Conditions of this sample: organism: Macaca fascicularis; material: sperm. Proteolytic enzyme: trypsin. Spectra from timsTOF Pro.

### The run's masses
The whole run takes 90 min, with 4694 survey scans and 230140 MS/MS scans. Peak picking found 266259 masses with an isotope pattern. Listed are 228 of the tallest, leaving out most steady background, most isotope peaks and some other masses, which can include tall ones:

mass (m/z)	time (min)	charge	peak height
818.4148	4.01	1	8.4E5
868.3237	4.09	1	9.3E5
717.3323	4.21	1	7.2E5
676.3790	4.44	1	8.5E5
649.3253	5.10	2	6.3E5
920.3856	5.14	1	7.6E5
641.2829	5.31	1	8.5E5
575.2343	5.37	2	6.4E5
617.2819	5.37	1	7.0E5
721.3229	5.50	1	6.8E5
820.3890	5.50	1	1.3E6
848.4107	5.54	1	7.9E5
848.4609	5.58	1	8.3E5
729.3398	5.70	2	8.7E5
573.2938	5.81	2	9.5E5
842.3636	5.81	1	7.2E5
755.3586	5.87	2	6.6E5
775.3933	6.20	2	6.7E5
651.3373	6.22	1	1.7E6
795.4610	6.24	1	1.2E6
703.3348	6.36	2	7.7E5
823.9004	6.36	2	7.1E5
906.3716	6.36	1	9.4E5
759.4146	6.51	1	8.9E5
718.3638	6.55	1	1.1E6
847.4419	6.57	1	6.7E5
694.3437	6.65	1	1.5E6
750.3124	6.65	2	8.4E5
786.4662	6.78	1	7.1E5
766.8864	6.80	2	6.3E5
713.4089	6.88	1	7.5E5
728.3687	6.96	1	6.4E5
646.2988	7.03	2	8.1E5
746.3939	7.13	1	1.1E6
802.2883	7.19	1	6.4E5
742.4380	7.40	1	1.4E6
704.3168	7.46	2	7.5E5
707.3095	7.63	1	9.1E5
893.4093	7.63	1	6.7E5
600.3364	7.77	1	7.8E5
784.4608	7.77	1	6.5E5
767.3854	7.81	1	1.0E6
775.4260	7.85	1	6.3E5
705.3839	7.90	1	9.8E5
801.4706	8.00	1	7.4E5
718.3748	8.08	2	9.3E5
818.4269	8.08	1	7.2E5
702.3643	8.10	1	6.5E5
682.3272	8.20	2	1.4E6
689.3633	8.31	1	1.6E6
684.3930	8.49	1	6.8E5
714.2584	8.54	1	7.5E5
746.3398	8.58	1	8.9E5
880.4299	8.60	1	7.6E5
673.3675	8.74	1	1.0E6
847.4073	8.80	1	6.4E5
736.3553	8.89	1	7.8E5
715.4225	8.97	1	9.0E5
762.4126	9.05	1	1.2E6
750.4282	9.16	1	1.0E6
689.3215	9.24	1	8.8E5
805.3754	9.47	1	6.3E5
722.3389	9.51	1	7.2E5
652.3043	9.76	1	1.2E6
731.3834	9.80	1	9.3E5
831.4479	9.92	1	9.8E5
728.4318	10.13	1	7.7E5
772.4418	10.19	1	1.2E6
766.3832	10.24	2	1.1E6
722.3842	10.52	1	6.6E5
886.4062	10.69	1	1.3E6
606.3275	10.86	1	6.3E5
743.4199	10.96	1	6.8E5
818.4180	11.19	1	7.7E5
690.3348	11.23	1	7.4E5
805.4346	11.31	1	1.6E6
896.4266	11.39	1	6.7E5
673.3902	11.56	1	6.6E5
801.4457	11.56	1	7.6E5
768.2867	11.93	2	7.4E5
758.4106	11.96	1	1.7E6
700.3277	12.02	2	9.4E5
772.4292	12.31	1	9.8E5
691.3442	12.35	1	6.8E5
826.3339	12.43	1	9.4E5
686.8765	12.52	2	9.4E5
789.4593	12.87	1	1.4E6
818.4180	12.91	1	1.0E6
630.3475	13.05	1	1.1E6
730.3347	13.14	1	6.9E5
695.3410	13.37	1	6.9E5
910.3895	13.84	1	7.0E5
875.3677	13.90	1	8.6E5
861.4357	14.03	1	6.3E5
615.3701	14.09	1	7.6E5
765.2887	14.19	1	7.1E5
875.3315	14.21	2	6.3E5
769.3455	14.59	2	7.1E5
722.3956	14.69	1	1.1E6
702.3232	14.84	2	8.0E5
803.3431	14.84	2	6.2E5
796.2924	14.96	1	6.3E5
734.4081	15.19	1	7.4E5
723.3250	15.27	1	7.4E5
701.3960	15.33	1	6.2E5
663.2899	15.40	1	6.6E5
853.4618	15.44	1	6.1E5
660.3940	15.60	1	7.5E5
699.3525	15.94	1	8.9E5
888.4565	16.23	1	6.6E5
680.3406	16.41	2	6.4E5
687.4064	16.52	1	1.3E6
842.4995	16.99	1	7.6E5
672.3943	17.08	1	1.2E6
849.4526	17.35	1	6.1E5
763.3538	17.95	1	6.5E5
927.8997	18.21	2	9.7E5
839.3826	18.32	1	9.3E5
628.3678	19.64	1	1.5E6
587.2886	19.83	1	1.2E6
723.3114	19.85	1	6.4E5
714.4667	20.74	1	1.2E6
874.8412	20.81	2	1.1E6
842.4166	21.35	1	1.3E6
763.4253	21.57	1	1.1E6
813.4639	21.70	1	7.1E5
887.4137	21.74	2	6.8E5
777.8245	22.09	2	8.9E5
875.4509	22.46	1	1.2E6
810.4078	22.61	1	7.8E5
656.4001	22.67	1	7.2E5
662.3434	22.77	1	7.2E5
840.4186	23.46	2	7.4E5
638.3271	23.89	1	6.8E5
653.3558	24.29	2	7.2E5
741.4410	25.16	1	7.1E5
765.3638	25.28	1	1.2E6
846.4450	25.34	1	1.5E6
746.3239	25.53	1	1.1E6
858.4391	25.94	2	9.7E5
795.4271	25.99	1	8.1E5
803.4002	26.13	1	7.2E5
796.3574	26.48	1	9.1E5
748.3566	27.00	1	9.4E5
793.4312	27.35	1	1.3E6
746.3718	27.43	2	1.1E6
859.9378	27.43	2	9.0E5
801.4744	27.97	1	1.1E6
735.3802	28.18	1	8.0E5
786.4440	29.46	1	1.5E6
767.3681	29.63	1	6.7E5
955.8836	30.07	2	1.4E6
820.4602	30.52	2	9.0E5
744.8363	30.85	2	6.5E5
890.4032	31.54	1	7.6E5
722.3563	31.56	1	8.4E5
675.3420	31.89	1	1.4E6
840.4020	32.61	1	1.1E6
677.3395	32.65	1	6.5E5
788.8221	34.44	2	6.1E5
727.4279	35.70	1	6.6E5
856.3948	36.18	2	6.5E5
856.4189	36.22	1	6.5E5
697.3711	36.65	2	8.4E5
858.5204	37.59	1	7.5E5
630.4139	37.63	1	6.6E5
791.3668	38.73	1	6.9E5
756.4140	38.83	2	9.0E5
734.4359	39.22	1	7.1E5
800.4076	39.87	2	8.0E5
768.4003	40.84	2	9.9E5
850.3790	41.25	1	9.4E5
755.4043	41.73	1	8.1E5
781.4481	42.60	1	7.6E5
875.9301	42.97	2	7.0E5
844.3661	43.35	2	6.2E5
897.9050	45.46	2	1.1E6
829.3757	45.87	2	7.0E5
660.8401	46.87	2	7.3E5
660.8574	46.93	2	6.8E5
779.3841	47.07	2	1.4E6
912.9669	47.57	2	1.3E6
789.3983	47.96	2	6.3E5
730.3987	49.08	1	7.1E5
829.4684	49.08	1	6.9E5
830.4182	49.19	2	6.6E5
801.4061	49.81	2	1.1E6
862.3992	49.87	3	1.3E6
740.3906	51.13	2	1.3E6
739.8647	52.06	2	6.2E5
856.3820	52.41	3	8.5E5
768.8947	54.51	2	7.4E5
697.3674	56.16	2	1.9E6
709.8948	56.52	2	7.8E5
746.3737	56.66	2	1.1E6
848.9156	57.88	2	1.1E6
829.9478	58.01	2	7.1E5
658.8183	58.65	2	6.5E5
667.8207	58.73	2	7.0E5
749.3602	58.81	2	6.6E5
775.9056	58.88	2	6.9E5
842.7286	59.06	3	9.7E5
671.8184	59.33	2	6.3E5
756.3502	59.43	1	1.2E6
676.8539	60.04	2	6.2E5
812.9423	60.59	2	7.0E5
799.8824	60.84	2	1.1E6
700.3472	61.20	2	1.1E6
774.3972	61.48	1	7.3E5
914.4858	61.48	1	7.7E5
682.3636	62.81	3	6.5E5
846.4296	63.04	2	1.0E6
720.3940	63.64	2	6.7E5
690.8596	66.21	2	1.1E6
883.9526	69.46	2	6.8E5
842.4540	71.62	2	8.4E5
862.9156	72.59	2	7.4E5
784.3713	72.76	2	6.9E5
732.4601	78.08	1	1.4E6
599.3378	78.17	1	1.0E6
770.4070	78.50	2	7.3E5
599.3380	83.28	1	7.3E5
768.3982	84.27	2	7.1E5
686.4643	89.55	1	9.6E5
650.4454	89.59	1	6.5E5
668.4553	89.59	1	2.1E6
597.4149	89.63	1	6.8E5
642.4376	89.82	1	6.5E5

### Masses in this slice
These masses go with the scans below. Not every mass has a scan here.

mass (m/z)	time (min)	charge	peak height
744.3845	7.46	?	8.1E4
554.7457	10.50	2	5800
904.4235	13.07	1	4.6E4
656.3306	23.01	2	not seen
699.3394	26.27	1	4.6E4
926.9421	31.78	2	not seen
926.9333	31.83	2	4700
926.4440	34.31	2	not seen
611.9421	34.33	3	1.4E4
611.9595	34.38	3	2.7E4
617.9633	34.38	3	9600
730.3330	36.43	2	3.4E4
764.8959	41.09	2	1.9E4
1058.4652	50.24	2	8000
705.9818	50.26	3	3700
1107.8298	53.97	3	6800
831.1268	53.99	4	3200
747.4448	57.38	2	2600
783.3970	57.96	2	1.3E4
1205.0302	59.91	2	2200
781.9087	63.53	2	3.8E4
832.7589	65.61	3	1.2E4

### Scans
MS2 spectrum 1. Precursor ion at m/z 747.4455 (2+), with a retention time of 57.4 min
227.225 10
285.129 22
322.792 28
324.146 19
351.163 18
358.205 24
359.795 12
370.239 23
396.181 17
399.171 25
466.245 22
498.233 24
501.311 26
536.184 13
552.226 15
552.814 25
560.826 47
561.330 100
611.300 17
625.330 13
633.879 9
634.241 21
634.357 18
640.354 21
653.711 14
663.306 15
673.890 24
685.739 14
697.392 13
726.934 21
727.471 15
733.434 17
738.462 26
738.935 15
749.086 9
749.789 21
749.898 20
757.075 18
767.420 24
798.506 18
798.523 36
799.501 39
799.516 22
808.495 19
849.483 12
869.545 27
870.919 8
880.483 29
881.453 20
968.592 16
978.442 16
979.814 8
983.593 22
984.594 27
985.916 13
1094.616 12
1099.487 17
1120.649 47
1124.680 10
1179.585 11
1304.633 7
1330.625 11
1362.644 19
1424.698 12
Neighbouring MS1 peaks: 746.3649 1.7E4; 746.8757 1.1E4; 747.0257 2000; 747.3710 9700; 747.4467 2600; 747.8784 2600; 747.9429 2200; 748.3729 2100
Peaks accounted for: 501.311: y4; 727.471: y6 +LL; 798.523: y7 +A; 869.545: y8 +A; 983.593: y9 +N; 1120.649: y10 +H; 560.826: y10++; 634.357: y11++ +F; 625.330: b5; 767.420: b7 +AA; 880.483: b8 +L; 370.239: y3-NH3; 738.935: prec-NH3++; 399.171: internal FHN; 984.594: y9 M+1
Candidate: LLFHNAALLNLVR 0.99

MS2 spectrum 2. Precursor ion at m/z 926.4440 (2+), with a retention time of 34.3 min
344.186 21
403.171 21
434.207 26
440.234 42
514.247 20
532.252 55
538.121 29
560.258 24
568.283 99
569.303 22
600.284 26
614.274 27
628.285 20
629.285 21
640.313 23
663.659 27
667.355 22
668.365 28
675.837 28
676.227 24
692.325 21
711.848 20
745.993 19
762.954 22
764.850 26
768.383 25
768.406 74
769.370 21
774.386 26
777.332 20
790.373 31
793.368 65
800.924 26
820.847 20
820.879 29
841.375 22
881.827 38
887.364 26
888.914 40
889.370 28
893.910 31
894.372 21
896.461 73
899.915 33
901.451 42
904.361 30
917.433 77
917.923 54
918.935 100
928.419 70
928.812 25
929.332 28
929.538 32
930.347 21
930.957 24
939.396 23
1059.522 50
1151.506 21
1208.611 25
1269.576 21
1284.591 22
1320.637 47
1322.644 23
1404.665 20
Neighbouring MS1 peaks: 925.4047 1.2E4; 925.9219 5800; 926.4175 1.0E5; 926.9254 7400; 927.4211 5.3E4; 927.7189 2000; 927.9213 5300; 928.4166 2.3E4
Peaks accounted for: 440.234: y3 +QHR; 568.283: y4 +Q; 667.355: y5 +V; 768.406: y6 +T; 896.461: y7 +Q; 1059.522: y8 +Y; 1320.637: y10 +NF; 532.252: b5; 793.368: b7 +NF; 1284.591: b11; 1404.665: y11-NH3; 514.247: b5-H2O; 628.285: b6-H2O; 629.285: b6-NH3; 939.396: b8-NH3; 917.433: prec-H2O++; 917.923: prec-NH3++
Candidate: STELTNFYQTVQQHR 0.99

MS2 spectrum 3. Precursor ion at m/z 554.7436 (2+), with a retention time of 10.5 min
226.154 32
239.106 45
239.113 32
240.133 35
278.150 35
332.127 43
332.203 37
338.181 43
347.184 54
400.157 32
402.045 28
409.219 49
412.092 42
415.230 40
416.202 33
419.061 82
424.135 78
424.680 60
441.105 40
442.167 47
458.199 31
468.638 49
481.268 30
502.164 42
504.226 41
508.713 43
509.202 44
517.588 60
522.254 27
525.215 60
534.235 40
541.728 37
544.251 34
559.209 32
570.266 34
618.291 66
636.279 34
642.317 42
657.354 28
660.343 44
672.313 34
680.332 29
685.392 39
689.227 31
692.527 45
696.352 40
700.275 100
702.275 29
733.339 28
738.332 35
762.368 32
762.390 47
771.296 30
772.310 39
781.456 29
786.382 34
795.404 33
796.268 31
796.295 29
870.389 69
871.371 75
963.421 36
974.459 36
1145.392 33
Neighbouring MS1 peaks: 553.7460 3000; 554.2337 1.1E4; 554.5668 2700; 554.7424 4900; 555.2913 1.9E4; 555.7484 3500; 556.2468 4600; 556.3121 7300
Peaks accounted for: 278.150: y2 +MK; 700.275: y5 +FDC(cam); 870.389: y7 +VA; 504.226: y8++ +H; 239.113: b2 +TH; 338.181: b3 +V; 409.219: b4 +A
Candidate: THVAFDC(cam)MK 0.50; else other 0.50

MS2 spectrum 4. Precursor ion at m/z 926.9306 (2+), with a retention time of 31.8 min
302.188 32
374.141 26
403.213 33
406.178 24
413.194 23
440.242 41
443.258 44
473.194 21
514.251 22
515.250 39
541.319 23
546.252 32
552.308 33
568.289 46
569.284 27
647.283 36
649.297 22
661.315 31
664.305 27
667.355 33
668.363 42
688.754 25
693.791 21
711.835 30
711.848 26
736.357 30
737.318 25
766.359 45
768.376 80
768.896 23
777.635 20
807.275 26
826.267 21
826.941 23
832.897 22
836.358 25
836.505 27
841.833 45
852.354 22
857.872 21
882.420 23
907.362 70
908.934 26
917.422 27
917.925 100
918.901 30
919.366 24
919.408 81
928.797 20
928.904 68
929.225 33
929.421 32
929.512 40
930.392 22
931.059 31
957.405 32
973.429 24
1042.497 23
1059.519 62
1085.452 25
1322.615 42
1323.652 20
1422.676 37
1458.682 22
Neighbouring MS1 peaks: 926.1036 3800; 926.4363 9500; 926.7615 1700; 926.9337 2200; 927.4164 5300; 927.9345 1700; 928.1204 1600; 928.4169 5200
Compared with scan 2, the neutral mass is about 0.97 Da heavier. Shared peaks include that scan's y3, y4, y5 and y8.
Peaks accounted for: 440.242: y3 +QHR; 568.289: y4 +Q; 667.355: y5 +V; 1059.519: y8 +YQT; 661.315: y10++ +N(deam)F; 1422.676: y11 +T; 711.848: y11++; 768.376: y12++ +L; 832.897: y13++ +E; 647.283: b6; 957.405: b8 +FY; 1085.452: b9 +Q; 1042.497: y8-NH3; 413.194: b4-H2O; 514.251: b5-H2O; 929.421: a8; 917.925: prec-H2O++
Candidate: STELTN(deam)FYQTVQQHR 0.99

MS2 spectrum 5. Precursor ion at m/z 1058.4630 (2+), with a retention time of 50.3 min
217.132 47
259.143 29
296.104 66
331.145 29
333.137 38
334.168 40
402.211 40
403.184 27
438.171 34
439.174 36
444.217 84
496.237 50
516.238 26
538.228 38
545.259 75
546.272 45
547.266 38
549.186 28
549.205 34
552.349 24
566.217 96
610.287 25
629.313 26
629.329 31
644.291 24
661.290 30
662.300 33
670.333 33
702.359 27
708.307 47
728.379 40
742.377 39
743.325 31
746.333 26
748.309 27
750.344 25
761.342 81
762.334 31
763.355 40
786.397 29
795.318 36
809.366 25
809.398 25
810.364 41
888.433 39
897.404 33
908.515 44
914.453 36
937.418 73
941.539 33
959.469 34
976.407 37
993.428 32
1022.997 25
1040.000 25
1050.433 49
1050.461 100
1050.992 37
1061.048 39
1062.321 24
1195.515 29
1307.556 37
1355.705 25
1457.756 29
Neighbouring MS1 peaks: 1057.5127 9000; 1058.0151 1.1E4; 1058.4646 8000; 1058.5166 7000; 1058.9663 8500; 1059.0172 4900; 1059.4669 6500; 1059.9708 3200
Peaks accounted for: 496.237: y4; 610.287: y5 +N; 809.366: y7 +AQ; 937.418: y8 +Q; 566.217: b4; 993.428: b8; 1307.556: b10 +WQ; 661.290: b5-H2O; 976.407: b8-NH3; 296.104: a2; 538.228: a4
Candidate: C(cam)YLELDQAWQAQNYGEK 0.90

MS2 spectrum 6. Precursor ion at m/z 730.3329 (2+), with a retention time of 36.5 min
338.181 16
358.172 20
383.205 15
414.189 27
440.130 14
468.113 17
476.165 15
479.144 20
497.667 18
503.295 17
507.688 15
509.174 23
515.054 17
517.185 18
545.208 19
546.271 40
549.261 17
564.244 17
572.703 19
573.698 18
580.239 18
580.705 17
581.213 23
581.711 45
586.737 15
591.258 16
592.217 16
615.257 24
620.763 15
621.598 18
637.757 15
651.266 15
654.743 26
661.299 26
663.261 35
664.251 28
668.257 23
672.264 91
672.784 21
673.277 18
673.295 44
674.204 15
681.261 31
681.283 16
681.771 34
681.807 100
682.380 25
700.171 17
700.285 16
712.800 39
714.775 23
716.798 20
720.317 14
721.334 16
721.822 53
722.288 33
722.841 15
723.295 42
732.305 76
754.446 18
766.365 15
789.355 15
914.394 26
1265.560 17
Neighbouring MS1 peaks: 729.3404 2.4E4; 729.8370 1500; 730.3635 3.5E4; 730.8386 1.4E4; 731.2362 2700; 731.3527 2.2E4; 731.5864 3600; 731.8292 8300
Peaks accounted for: 546.271: y4; 661.299: y5 +D; 789.355: y6 +Q; 1265.560: y10; 681.807: y11++ +P; 358.172: b3 +PPY; 914.394: b8; 673.295: y11-NH3++; 721.334: prec-H2O++; 721.822: prec-NH3++
Candidate: PPYNAQQDYHAR 0.99

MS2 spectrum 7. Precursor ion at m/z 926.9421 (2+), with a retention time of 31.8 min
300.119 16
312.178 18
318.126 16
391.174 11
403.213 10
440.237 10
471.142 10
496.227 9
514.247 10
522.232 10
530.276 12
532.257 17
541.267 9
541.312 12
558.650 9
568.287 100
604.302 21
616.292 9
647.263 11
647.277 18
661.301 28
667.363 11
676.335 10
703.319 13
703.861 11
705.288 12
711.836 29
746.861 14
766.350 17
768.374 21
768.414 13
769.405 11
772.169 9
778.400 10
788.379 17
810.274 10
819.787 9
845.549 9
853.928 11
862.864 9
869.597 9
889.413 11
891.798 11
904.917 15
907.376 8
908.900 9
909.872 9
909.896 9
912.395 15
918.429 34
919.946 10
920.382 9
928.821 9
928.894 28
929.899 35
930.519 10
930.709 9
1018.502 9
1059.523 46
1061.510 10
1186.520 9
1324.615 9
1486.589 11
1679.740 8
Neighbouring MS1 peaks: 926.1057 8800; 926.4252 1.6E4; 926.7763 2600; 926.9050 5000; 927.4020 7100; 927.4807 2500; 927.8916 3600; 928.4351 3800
Same precursor as scan 4 and at about the same time. Shared peaks include scan 4's b6, y3, y4, y5, y8, y10++, y11++ and y12++.
Peaks accounted for: 312.178: y2 +HR; 440.237: y3 +Q; 568.287: y4 +Q; 667.363: y5 +V; 768.414: y6 +T; 1059.523: y8 +YQ; 530.276: y8++; 661.301: y10++ +N(deam)F; 711.836: y11++ +T; 768.374: y12++ +L; 318.126: b3 +STE; 532.257: b5 +LT; 647.277: b6 +N(deam); 1186.520: b10; 703.319: y11-NH3++; 300.119: b3-H2O; 514.247: b5-H2O; 918.429: prec-NH3++
Candidate: STELTN(deam)FYQTVQQHR 0.95

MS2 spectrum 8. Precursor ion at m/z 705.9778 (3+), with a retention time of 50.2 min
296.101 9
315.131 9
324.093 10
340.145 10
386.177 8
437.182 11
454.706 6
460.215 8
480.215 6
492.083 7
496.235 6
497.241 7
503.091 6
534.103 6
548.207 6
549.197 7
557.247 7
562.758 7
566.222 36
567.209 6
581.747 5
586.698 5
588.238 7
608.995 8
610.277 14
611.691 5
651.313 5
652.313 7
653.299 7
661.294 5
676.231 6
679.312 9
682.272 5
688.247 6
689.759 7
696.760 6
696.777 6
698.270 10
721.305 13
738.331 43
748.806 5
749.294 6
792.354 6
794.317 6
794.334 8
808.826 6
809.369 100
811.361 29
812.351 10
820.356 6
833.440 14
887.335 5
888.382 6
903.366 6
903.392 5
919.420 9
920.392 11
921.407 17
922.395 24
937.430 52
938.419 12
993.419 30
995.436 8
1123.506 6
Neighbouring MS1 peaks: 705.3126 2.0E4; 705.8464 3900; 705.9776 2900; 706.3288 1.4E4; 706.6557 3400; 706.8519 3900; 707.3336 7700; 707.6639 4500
Same neutral mass as scan 5, at another charge and at about the same time. The peaks in common include scan 5's b4, b8, y4, y5, y7 and y8.
Peaks accounted for: 496.235: y4; 610.277: y5 +N; 738.331: y6 +Q; 809.369: y7 +A; 937.430: y8 +Q; 1123.506: y9 +W; 324.093: b2 +C(cam)Y; 437.182: b3 +L; 566.222: b4 +E; 679.312: b5 +L; 794.334: b6 +D; 922.395: b7 +Q; 993.419: b8 +A; 721.305: y6-NH3; 792.354: y7-NH3; 919.420: y8-H2O; 920.392: y8-NH3; 460.215: y8-H2O++; 653.299: y11-NH3++; 548.207: b4-H2O; 661.294: b5-H2O; 296.101: a2; 651.313: a5; 386.177: internal QAW
Candidate: C(cam)YLELDQAWQAQNYGEK 0.99

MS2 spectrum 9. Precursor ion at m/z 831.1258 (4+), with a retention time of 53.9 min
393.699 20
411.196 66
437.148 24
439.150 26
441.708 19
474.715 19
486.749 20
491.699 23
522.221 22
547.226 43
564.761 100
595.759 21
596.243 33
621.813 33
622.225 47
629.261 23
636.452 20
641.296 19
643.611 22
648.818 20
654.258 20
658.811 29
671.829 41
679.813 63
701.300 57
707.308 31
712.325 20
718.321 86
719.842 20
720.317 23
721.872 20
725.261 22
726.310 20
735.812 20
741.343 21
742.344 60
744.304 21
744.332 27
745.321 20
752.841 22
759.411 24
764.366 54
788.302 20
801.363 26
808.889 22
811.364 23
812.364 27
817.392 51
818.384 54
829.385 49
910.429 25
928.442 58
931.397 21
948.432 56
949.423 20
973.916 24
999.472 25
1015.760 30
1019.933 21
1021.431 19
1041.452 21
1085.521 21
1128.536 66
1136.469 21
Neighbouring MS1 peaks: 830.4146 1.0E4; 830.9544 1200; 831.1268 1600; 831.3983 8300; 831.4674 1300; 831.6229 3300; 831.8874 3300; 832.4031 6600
Peaks accounted for: 547.226: y4; 718.321: y5 +K(carb); 817.392: y6 +V; 948.432: y7 +M; 474.715: y7++; 595.759: y9++ +NQ; 679.813: y11++ +PA; 744.332: y12++ +E; 629.261: b5; 742.344: b6 +L; 829.385: b7 +S; 928.442: b8 +V; 999.472: b9 +A; 1128.536: b10 +E; 564.761: b10++; 671.829: b12++ +IT; 764.366: b14++ +NA; 701.300: y5-NH3; 931.397: y7-NH3; 735.812: y12-NH3++; 811.364: b7-H2O; 910.429: b8-H2O; 719.842: b13-H2O++; 973.916: b17-NH3++; 411.196: internal PANQ; 437.148: internal C(cam)FE
Candidate: AYHEQLSVAEITNAC(cam)FEPANQMVK(carb)C(cam)DPR 0.90

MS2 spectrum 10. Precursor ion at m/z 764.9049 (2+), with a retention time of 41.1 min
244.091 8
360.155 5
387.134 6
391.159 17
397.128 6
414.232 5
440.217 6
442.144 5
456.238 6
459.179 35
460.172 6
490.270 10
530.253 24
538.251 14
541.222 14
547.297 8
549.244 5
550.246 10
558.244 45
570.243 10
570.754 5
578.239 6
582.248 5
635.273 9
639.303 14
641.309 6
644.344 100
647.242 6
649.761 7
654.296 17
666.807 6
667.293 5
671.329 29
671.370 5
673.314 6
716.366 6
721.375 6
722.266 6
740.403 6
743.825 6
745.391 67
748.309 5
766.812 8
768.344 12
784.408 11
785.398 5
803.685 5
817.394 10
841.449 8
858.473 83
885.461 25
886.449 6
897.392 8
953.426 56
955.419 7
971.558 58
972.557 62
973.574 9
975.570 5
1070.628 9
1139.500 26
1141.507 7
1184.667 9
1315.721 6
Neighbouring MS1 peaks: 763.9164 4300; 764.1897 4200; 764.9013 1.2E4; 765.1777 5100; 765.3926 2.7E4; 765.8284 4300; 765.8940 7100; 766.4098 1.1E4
Peaks accounted for: 490.270: y4; 547.297: y5 +G; 644.344: y6 +P; 745.391: y7 +T; 858.473: y8 +L; 971.558: y9 +I; 1070.628: y10 +V; 1184.667: y11 +N; 459.179: b4; 558.244: b5 +V; 671.329: b6 +I; 784.408: b7 +L; 885.461: b8 +T; 841.449: y8-NH3; 541.222: b5-NH3; 654.296: b6-NH3; 530.253: a5; 244.091: internal NE; 456.238: internal ENVI; 972.557: y9 M+1
Candidate: TNENVILTPGPAFR 0.99

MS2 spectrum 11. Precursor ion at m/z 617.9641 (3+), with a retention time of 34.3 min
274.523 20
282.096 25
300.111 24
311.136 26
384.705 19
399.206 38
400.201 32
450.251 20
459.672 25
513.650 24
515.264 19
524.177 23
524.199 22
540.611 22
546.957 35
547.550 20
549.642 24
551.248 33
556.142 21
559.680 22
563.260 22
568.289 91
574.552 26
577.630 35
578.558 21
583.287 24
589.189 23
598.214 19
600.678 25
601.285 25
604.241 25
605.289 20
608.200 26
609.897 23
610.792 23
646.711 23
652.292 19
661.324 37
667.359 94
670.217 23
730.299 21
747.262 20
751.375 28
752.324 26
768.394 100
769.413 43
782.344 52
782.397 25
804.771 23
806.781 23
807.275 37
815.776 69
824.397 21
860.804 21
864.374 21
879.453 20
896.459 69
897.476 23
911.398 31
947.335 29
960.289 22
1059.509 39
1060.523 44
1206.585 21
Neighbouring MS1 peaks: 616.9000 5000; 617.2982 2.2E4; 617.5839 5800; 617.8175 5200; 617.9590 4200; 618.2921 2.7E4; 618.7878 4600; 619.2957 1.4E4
Same neutral mass as scan 2, in a different charge state and at about the same time. Recurring here: that scan's y4, y5 and y7.
Peaks accounted for: 568.289: y4; 667.359: y5 +V; 384.705: y6++ +T; 896.459: y7 +Q; 1206.585: y9 +FY; 751.375: y6-NH3
Candidate: STELTNFYQTVQQHR 0.90

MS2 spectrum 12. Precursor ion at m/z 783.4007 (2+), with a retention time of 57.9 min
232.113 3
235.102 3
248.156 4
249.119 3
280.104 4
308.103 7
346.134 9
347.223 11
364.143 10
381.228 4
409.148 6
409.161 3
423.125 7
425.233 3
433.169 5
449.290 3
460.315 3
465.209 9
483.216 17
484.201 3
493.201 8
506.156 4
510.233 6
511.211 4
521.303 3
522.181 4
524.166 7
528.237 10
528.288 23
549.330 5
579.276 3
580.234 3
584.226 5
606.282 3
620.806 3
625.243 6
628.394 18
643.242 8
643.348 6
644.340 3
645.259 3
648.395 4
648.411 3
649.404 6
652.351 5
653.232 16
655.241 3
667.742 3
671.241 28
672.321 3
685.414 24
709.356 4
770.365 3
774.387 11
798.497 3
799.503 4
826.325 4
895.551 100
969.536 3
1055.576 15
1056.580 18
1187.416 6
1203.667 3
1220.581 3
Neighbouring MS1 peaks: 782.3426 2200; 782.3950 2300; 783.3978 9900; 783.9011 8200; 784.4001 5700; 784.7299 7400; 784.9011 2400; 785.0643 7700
Peaks accounted for: 248.156: y2 +TK; 347.223: y3 +V; 628.394: y6 +PAL; 685.414: y7 +G; 798.497: y8 +L; 895.551: y9 +P; 1055.576: y10 +C(cam); 528.288: y10++; 652.351: y12++ +TF; 364.143: b3 +FDT; 511.211: b4 +F; 671.241: b5 +C(cam); 643.348: y12-H2O++; 346.134: b3-H2O; 493.201: b4-H2O; 653.232: b5-H2O; 235.102: a2; 483.216: a4; 643.242: a5; 774.387: prec-H2O++; 249.119: internal TF; 308.103: internal FC(cam); 409.148: internal TFC(cam); 549.330: internal PLGPAL; 1056.580: y10 M+1
Candidate: FDTFC(cam)PLGPALVTK 0.99

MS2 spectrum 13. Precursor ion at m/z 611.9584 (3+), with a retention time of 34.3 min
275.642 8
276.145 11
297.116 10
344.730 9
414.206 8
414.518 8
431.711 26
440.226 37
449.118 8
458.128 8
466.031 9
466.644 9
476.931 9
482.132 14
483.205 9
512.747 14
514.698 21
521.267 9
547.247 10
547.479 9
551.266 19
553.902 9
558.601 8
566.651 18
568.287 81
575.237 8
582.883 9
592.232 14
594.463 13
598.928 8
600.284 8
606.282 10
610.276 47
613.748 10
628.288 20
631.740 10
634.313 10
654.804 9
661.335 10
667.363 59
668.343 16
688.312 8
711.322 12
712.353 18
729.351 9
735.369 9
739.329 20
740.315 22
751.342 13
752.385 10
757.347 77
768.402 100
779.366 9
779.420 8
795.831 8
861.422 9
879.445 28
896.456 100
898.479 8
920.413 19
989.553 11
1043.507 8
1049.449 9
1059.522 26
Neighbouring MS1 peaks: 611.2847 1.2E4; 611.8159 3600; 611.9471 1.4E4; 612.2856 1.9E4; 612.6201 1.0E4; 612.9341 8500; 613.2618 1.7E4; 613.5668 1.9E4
Peaks accounted for: 568.287: y4; 667.363: y5 +V; 768.402: y6 +T; 896.456: y7 +Q; 1059.522: y8 +Y; 628.288: b6; 551.266: y4-NH3; 879.445: y7-NH3; 440.226: y7-NH3++; 521.267: y8-H2O++; 610.276: b6-H2O; 757.347: b7-H2O; 920.413: b8-H2O; 1049.449: b9-NH3; 606.282: prec-NH3+++
Candidate: ST(-h2o)ELTNFYQTVQQHR 0.10; else STELT(-h2o)NFYQTVQQHR 0.10; else S(-h2o)TELTNFYQTVQQHR 0.10; else STE(-h2o)LTNFYQTVQQHR 0.05; else other 0.65

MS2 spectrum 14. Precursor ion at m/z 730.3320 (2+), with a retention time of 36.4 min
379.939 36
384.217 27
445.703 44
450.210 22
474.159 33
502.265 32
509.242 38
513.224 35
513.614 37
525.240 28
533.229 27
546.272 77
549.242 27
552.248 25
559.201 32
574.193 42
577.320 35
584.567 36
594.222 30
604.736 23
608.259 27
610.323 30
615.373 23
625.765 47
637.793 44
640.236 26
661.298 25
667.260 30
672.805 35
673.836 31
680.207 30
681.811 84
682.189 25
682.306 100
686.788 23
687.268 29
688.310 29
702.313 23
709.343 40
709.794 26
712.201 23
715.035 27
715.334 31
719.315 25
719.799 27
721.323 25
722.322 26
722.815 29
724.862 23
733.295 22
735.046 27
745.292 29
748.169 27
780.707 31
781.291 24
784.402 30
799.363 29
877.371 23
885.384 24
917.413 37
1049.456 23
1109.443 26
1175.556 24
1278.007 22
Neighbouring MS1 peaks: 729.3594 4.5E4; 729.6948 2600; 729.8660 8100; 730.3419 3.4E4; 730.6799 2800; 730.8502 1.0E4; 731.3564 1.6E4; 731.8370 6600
Same precursor as scan 6 and at about the same time. Shared peaks include scan 6's y4, y5 and y11++.
Peaks accounted for: 546.272: y4; 661.298: y5 +D; 917.413: y7 +QQ; 681.811: y11++; 799.363: b7; 672.805: y11-H2O++; 525.240: b5-H2O; 721.323: prec-H2O++
Candidate: PPYNAQQDYHAR 0.50; else other 0.50

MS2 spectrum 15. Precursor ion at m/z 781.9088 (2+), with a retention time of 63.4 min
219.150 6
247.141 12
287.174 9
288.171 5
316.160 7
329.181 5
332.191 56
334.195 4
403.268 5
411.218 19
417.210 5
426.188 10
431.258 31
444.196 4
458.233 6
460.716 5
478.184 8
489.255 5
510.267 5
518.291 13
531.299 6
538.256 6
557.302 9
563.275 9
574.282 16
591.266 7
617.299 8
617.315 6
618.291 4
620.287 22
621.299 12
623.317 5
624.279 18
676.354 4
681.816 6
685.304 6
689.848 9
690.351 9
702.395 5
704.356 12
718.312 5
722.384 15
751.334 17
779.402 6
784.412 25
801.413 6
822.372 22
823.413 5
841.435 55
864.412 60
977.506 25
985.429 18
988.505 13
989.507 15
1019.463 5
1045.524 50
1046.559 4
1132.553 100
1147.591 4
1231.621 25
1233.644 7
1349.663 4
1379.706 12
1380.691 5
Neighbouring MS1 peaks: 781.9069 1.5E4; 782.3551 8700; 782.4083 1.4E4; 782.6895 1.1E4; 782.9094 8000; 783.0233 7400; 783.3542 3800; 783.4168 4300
Peaks accounted for: 411.218: y3 +TYK; 574.282: y4 +Y; 784.412: y6 +PL; 841.435: y7 +G; 988.505: y8 +F; 1045.524: y9 +G; 1132.553: y10 +S; 1231.621: y11 +V; 689.848: y12++ +F; 332.191: b3 +AIF; 431.258: b4 +V; 518.291: b5 +S; 722.384: b7 +GF; 779.402: b8 +G; 823.413: y7-H2O; 557.302: b6-H2O; 403.268: a4; 247.141: internal FV; 690.351: y12++ M+1; 989.507: y8 M+1
Candidate: AIFVSGFGPLYTYK 0.99
Likely co-fragmented peptide: LPC(cam)VFIC(cam)ENNLYAMGTSAER, 3+, precursor 782.35. Ions: 563.275: y5; 751.334: y7; 822.372: y8; 985.429: y9; 1019.463: b8

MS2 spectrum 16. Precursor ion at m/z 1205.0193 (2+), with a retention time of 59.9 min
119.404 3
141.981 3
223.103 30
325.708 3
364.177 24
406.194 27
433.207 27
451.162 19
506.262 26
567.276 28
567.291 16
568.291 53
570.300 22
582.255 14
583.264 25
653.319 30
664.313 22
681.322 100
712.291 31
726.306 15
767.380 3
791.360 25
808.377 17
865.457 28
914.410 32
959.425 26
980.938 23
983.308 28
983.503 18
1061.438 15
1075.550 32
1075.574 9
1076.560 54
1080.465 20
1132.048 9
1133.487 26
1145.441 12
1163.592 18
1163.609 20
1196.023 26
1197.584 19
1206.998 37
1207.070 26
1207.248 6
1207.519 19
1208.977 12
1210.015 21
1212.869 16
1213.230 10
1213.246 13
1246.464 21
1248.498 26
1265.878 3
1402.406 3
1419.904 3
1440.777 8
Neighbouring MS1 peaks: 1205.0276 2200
Peaks accounted for: nothing assigned
Candidate: unknown

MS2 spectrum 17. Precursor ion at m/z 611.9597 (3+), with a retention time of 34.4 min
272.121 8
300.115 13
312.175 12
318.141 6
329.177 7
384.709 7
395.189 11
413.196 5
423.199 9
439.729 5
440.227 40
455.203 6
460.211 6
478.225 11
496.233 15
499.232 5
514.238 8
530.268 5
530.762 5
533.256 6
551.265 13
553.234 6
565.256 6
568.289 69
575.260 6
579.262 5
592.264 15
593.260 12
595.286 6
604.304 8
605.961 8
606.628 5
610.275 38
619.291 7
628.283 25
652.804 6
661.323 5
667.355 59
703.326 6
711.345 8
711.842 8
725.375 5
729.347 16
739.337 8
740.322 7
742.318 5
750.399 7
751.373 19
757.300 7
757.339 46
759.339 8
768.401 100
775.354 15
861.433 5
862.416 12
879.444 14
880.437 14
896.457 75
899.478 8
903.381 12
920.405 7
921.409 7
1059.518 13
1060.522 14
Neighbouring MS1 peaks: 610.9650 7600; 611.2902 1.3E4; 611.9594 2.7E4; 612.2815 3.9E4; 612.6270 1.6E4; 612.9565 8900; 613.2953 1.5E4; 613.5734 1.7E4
Peaks accounted for: 312.175: y2 +HR; 440.227: y3 +Q; 568.289: y4 +Q; 667.355: y5 +V; 768.401: y6 +T; 384.709: y6++; 896.457: y7 +Q; 1059.518: y8 +Y; 530.268: y8++; 711.345: y11++ +TNF; 300.115: b3 +ST(-h2o)E; 413.196: b4 +L; 514.238: b5 +T; 628.283: b6 +N; 775.354: b7 +F; 423.199: y3-NH3; 551.265: y4-NH3; 750.399: y6-H2O; 751.373: y6-NH3; 879.444: y7-NH3; 439.729: y7-H2O++; 595.286: y9-NH3++; 395.189: b4-H2O; 496.233: b5-H2O; 610.275: b6-H2O; 757.339: b7-H2O; 920.405: b8-H2O; 272.121: a3; 605.961: prec-H2O+++; 329.177: internal LTN; 553.234: internal NFYQ; 711.842: y11++ M+1; 921.409: b8-H2O M+1; 1060.522: y8 M+1
Candidate: ST(-h2o)ELTNFYQTVQQHR 0.40; else S(-h2o)TELTNFYQTVQQHR 0.25; else STE(-h2o)LTNFYQTVQQHR 0.20

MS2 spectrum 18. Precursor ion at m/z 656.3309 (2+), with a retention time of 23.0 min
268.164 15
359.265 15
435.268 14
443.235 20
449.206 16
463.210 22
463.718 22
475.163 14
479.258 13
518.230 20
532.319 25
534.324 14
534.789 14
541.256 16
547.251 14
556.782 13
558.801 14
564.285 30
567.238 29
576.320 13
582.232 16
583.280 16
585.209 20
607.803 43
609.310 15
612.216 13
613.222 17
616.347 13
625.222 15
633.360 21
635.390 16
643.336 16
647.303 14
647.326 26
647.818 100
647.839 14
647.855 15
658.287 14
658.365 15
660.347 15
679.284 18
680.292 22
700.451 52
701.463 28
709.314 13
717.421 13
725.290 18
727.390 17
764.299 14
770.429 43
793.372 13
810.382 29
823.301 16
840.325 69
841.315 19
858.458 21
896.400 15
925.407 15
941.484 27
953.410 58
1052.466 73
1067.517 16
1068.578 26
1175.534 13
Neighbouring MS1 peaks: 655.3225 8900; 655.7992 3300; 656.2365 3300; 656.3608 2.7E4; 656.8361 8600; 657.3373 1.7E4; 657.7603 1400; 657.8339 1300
Peaks accounted for: 359.265: y3 +VLK; 700.451: y6 +LDI; 576.320: y10++; 475.163: b4; 612.216: b5 +H; 725.290: b6 +L; 840.325: b7 +D; 953.410: b8 +I; 1052.466: b9 +V; 583.280: b10++ +L; 823.301: b7-NH3; 518.230: b9-NH3++; 925.407: a8; 647.326: prec-H2O++; 647.818: prec-NH3++; 479.258: internal HLDI
Candidate: C(cam)AENHLDIVLK 0.85; else other 0.15

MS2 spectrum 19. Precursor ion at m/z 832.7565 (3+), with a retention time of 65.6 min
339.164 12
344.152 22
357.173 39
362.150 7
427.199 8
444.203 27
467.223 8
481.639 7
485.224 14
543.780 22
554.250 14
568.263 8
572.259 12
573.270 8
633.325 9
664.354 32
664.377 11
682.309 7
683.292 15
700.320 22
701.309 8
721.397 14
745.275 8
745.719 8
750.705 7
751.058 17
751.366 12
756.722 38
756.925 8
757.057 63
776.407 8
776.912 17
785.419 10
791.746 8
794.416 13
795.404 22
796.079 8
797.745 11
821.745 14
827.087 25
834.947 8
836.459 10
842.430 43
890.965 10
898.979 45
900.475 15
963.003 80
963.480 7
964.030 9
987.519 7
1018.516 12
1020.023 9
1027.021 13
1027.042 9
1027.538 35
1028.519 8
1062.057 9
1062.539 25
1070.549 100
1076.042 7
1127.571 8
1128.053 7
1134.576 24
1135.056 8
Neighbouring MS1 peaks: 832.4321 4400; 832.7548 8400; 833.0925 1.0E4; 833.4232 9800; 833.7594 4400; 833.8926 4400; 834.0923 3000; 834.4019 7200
Peaks accounted for: 543.780: y9++; 664.354: y11++ +LQ; 842.430: y14++ +DQI; 898.979: y15++ +L; 963.003: y16++ +Q; 1027.042: y17++ +Q; 1070.549: y18++ +S; 1134.576: y19++ +Q; 756.722: y19+++; 794.416: y20+++ +L; 357.173: b3 +DLQ; 444.203: b4 +S; 572.259: b5 +Q; 700.320: b6 +Q; 776.407: y13-NH3++; 1018.516: y17-NH3++; 339.164: b3-H2O; 554.250: b5-H2O; 682.309: b6-H2O; 683.292: b6-NH3; 795.404: b7-H2O; 827.087: prec-NH3+++; 344.152: internal QSQ; 757.057: y19+++ M+1
Candidate: DLQSQQLDQILQNHTEIVFAR 0.90

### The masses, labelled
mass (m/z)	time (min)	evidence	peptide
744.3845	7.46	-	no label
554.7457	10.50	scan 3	THVAFDC(cam)MK (uncertain)
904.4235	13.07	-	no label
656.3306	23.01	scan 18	C(cam)AENHLDIVLK
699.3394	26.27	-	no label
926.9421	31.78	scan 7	STELTN(deam)FYQTVQQHR
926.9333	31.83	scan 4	STELTN(deam)FYQTVQQHR
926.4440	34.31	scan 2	STELTNFYQTVQQHR
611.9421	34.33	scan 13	ST(-h2o)ELTNFYQTVQQHR (only a guess)
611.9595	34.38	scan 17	ST(-h2o)ELTNFYQTVQQHR (site uncertain)
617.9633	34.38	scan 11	STELTNFYQTVQQHR
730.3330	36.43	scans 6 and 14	PPYNAQQDYHAR
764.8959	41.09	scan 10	TNENVILTPGPAFR
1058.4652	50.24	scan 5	C(cam)YLELDQAWQAQNYGEK
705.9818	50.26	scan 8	C(cam)YLELDQAWQAQNYGEK
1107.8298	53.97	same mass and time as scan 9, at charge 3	AYHEQLSVAEITNAC(cam)FEPANQMVK(carb)C(cam)DPR
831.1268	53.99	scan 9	AYHEQLSVAEITNAC(cam)FEPANQMVK(carb)C(cam)DPR
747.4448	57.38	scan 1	LLFHNAALLNLVR
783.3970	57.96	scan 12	FDTFC(cam)PLGPALVTK
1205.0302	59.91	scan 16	no label
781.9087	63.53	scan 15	AIFVSGFGPLYTYK
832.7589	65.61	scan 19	DLQSQQLDQILQNHTEIVFAR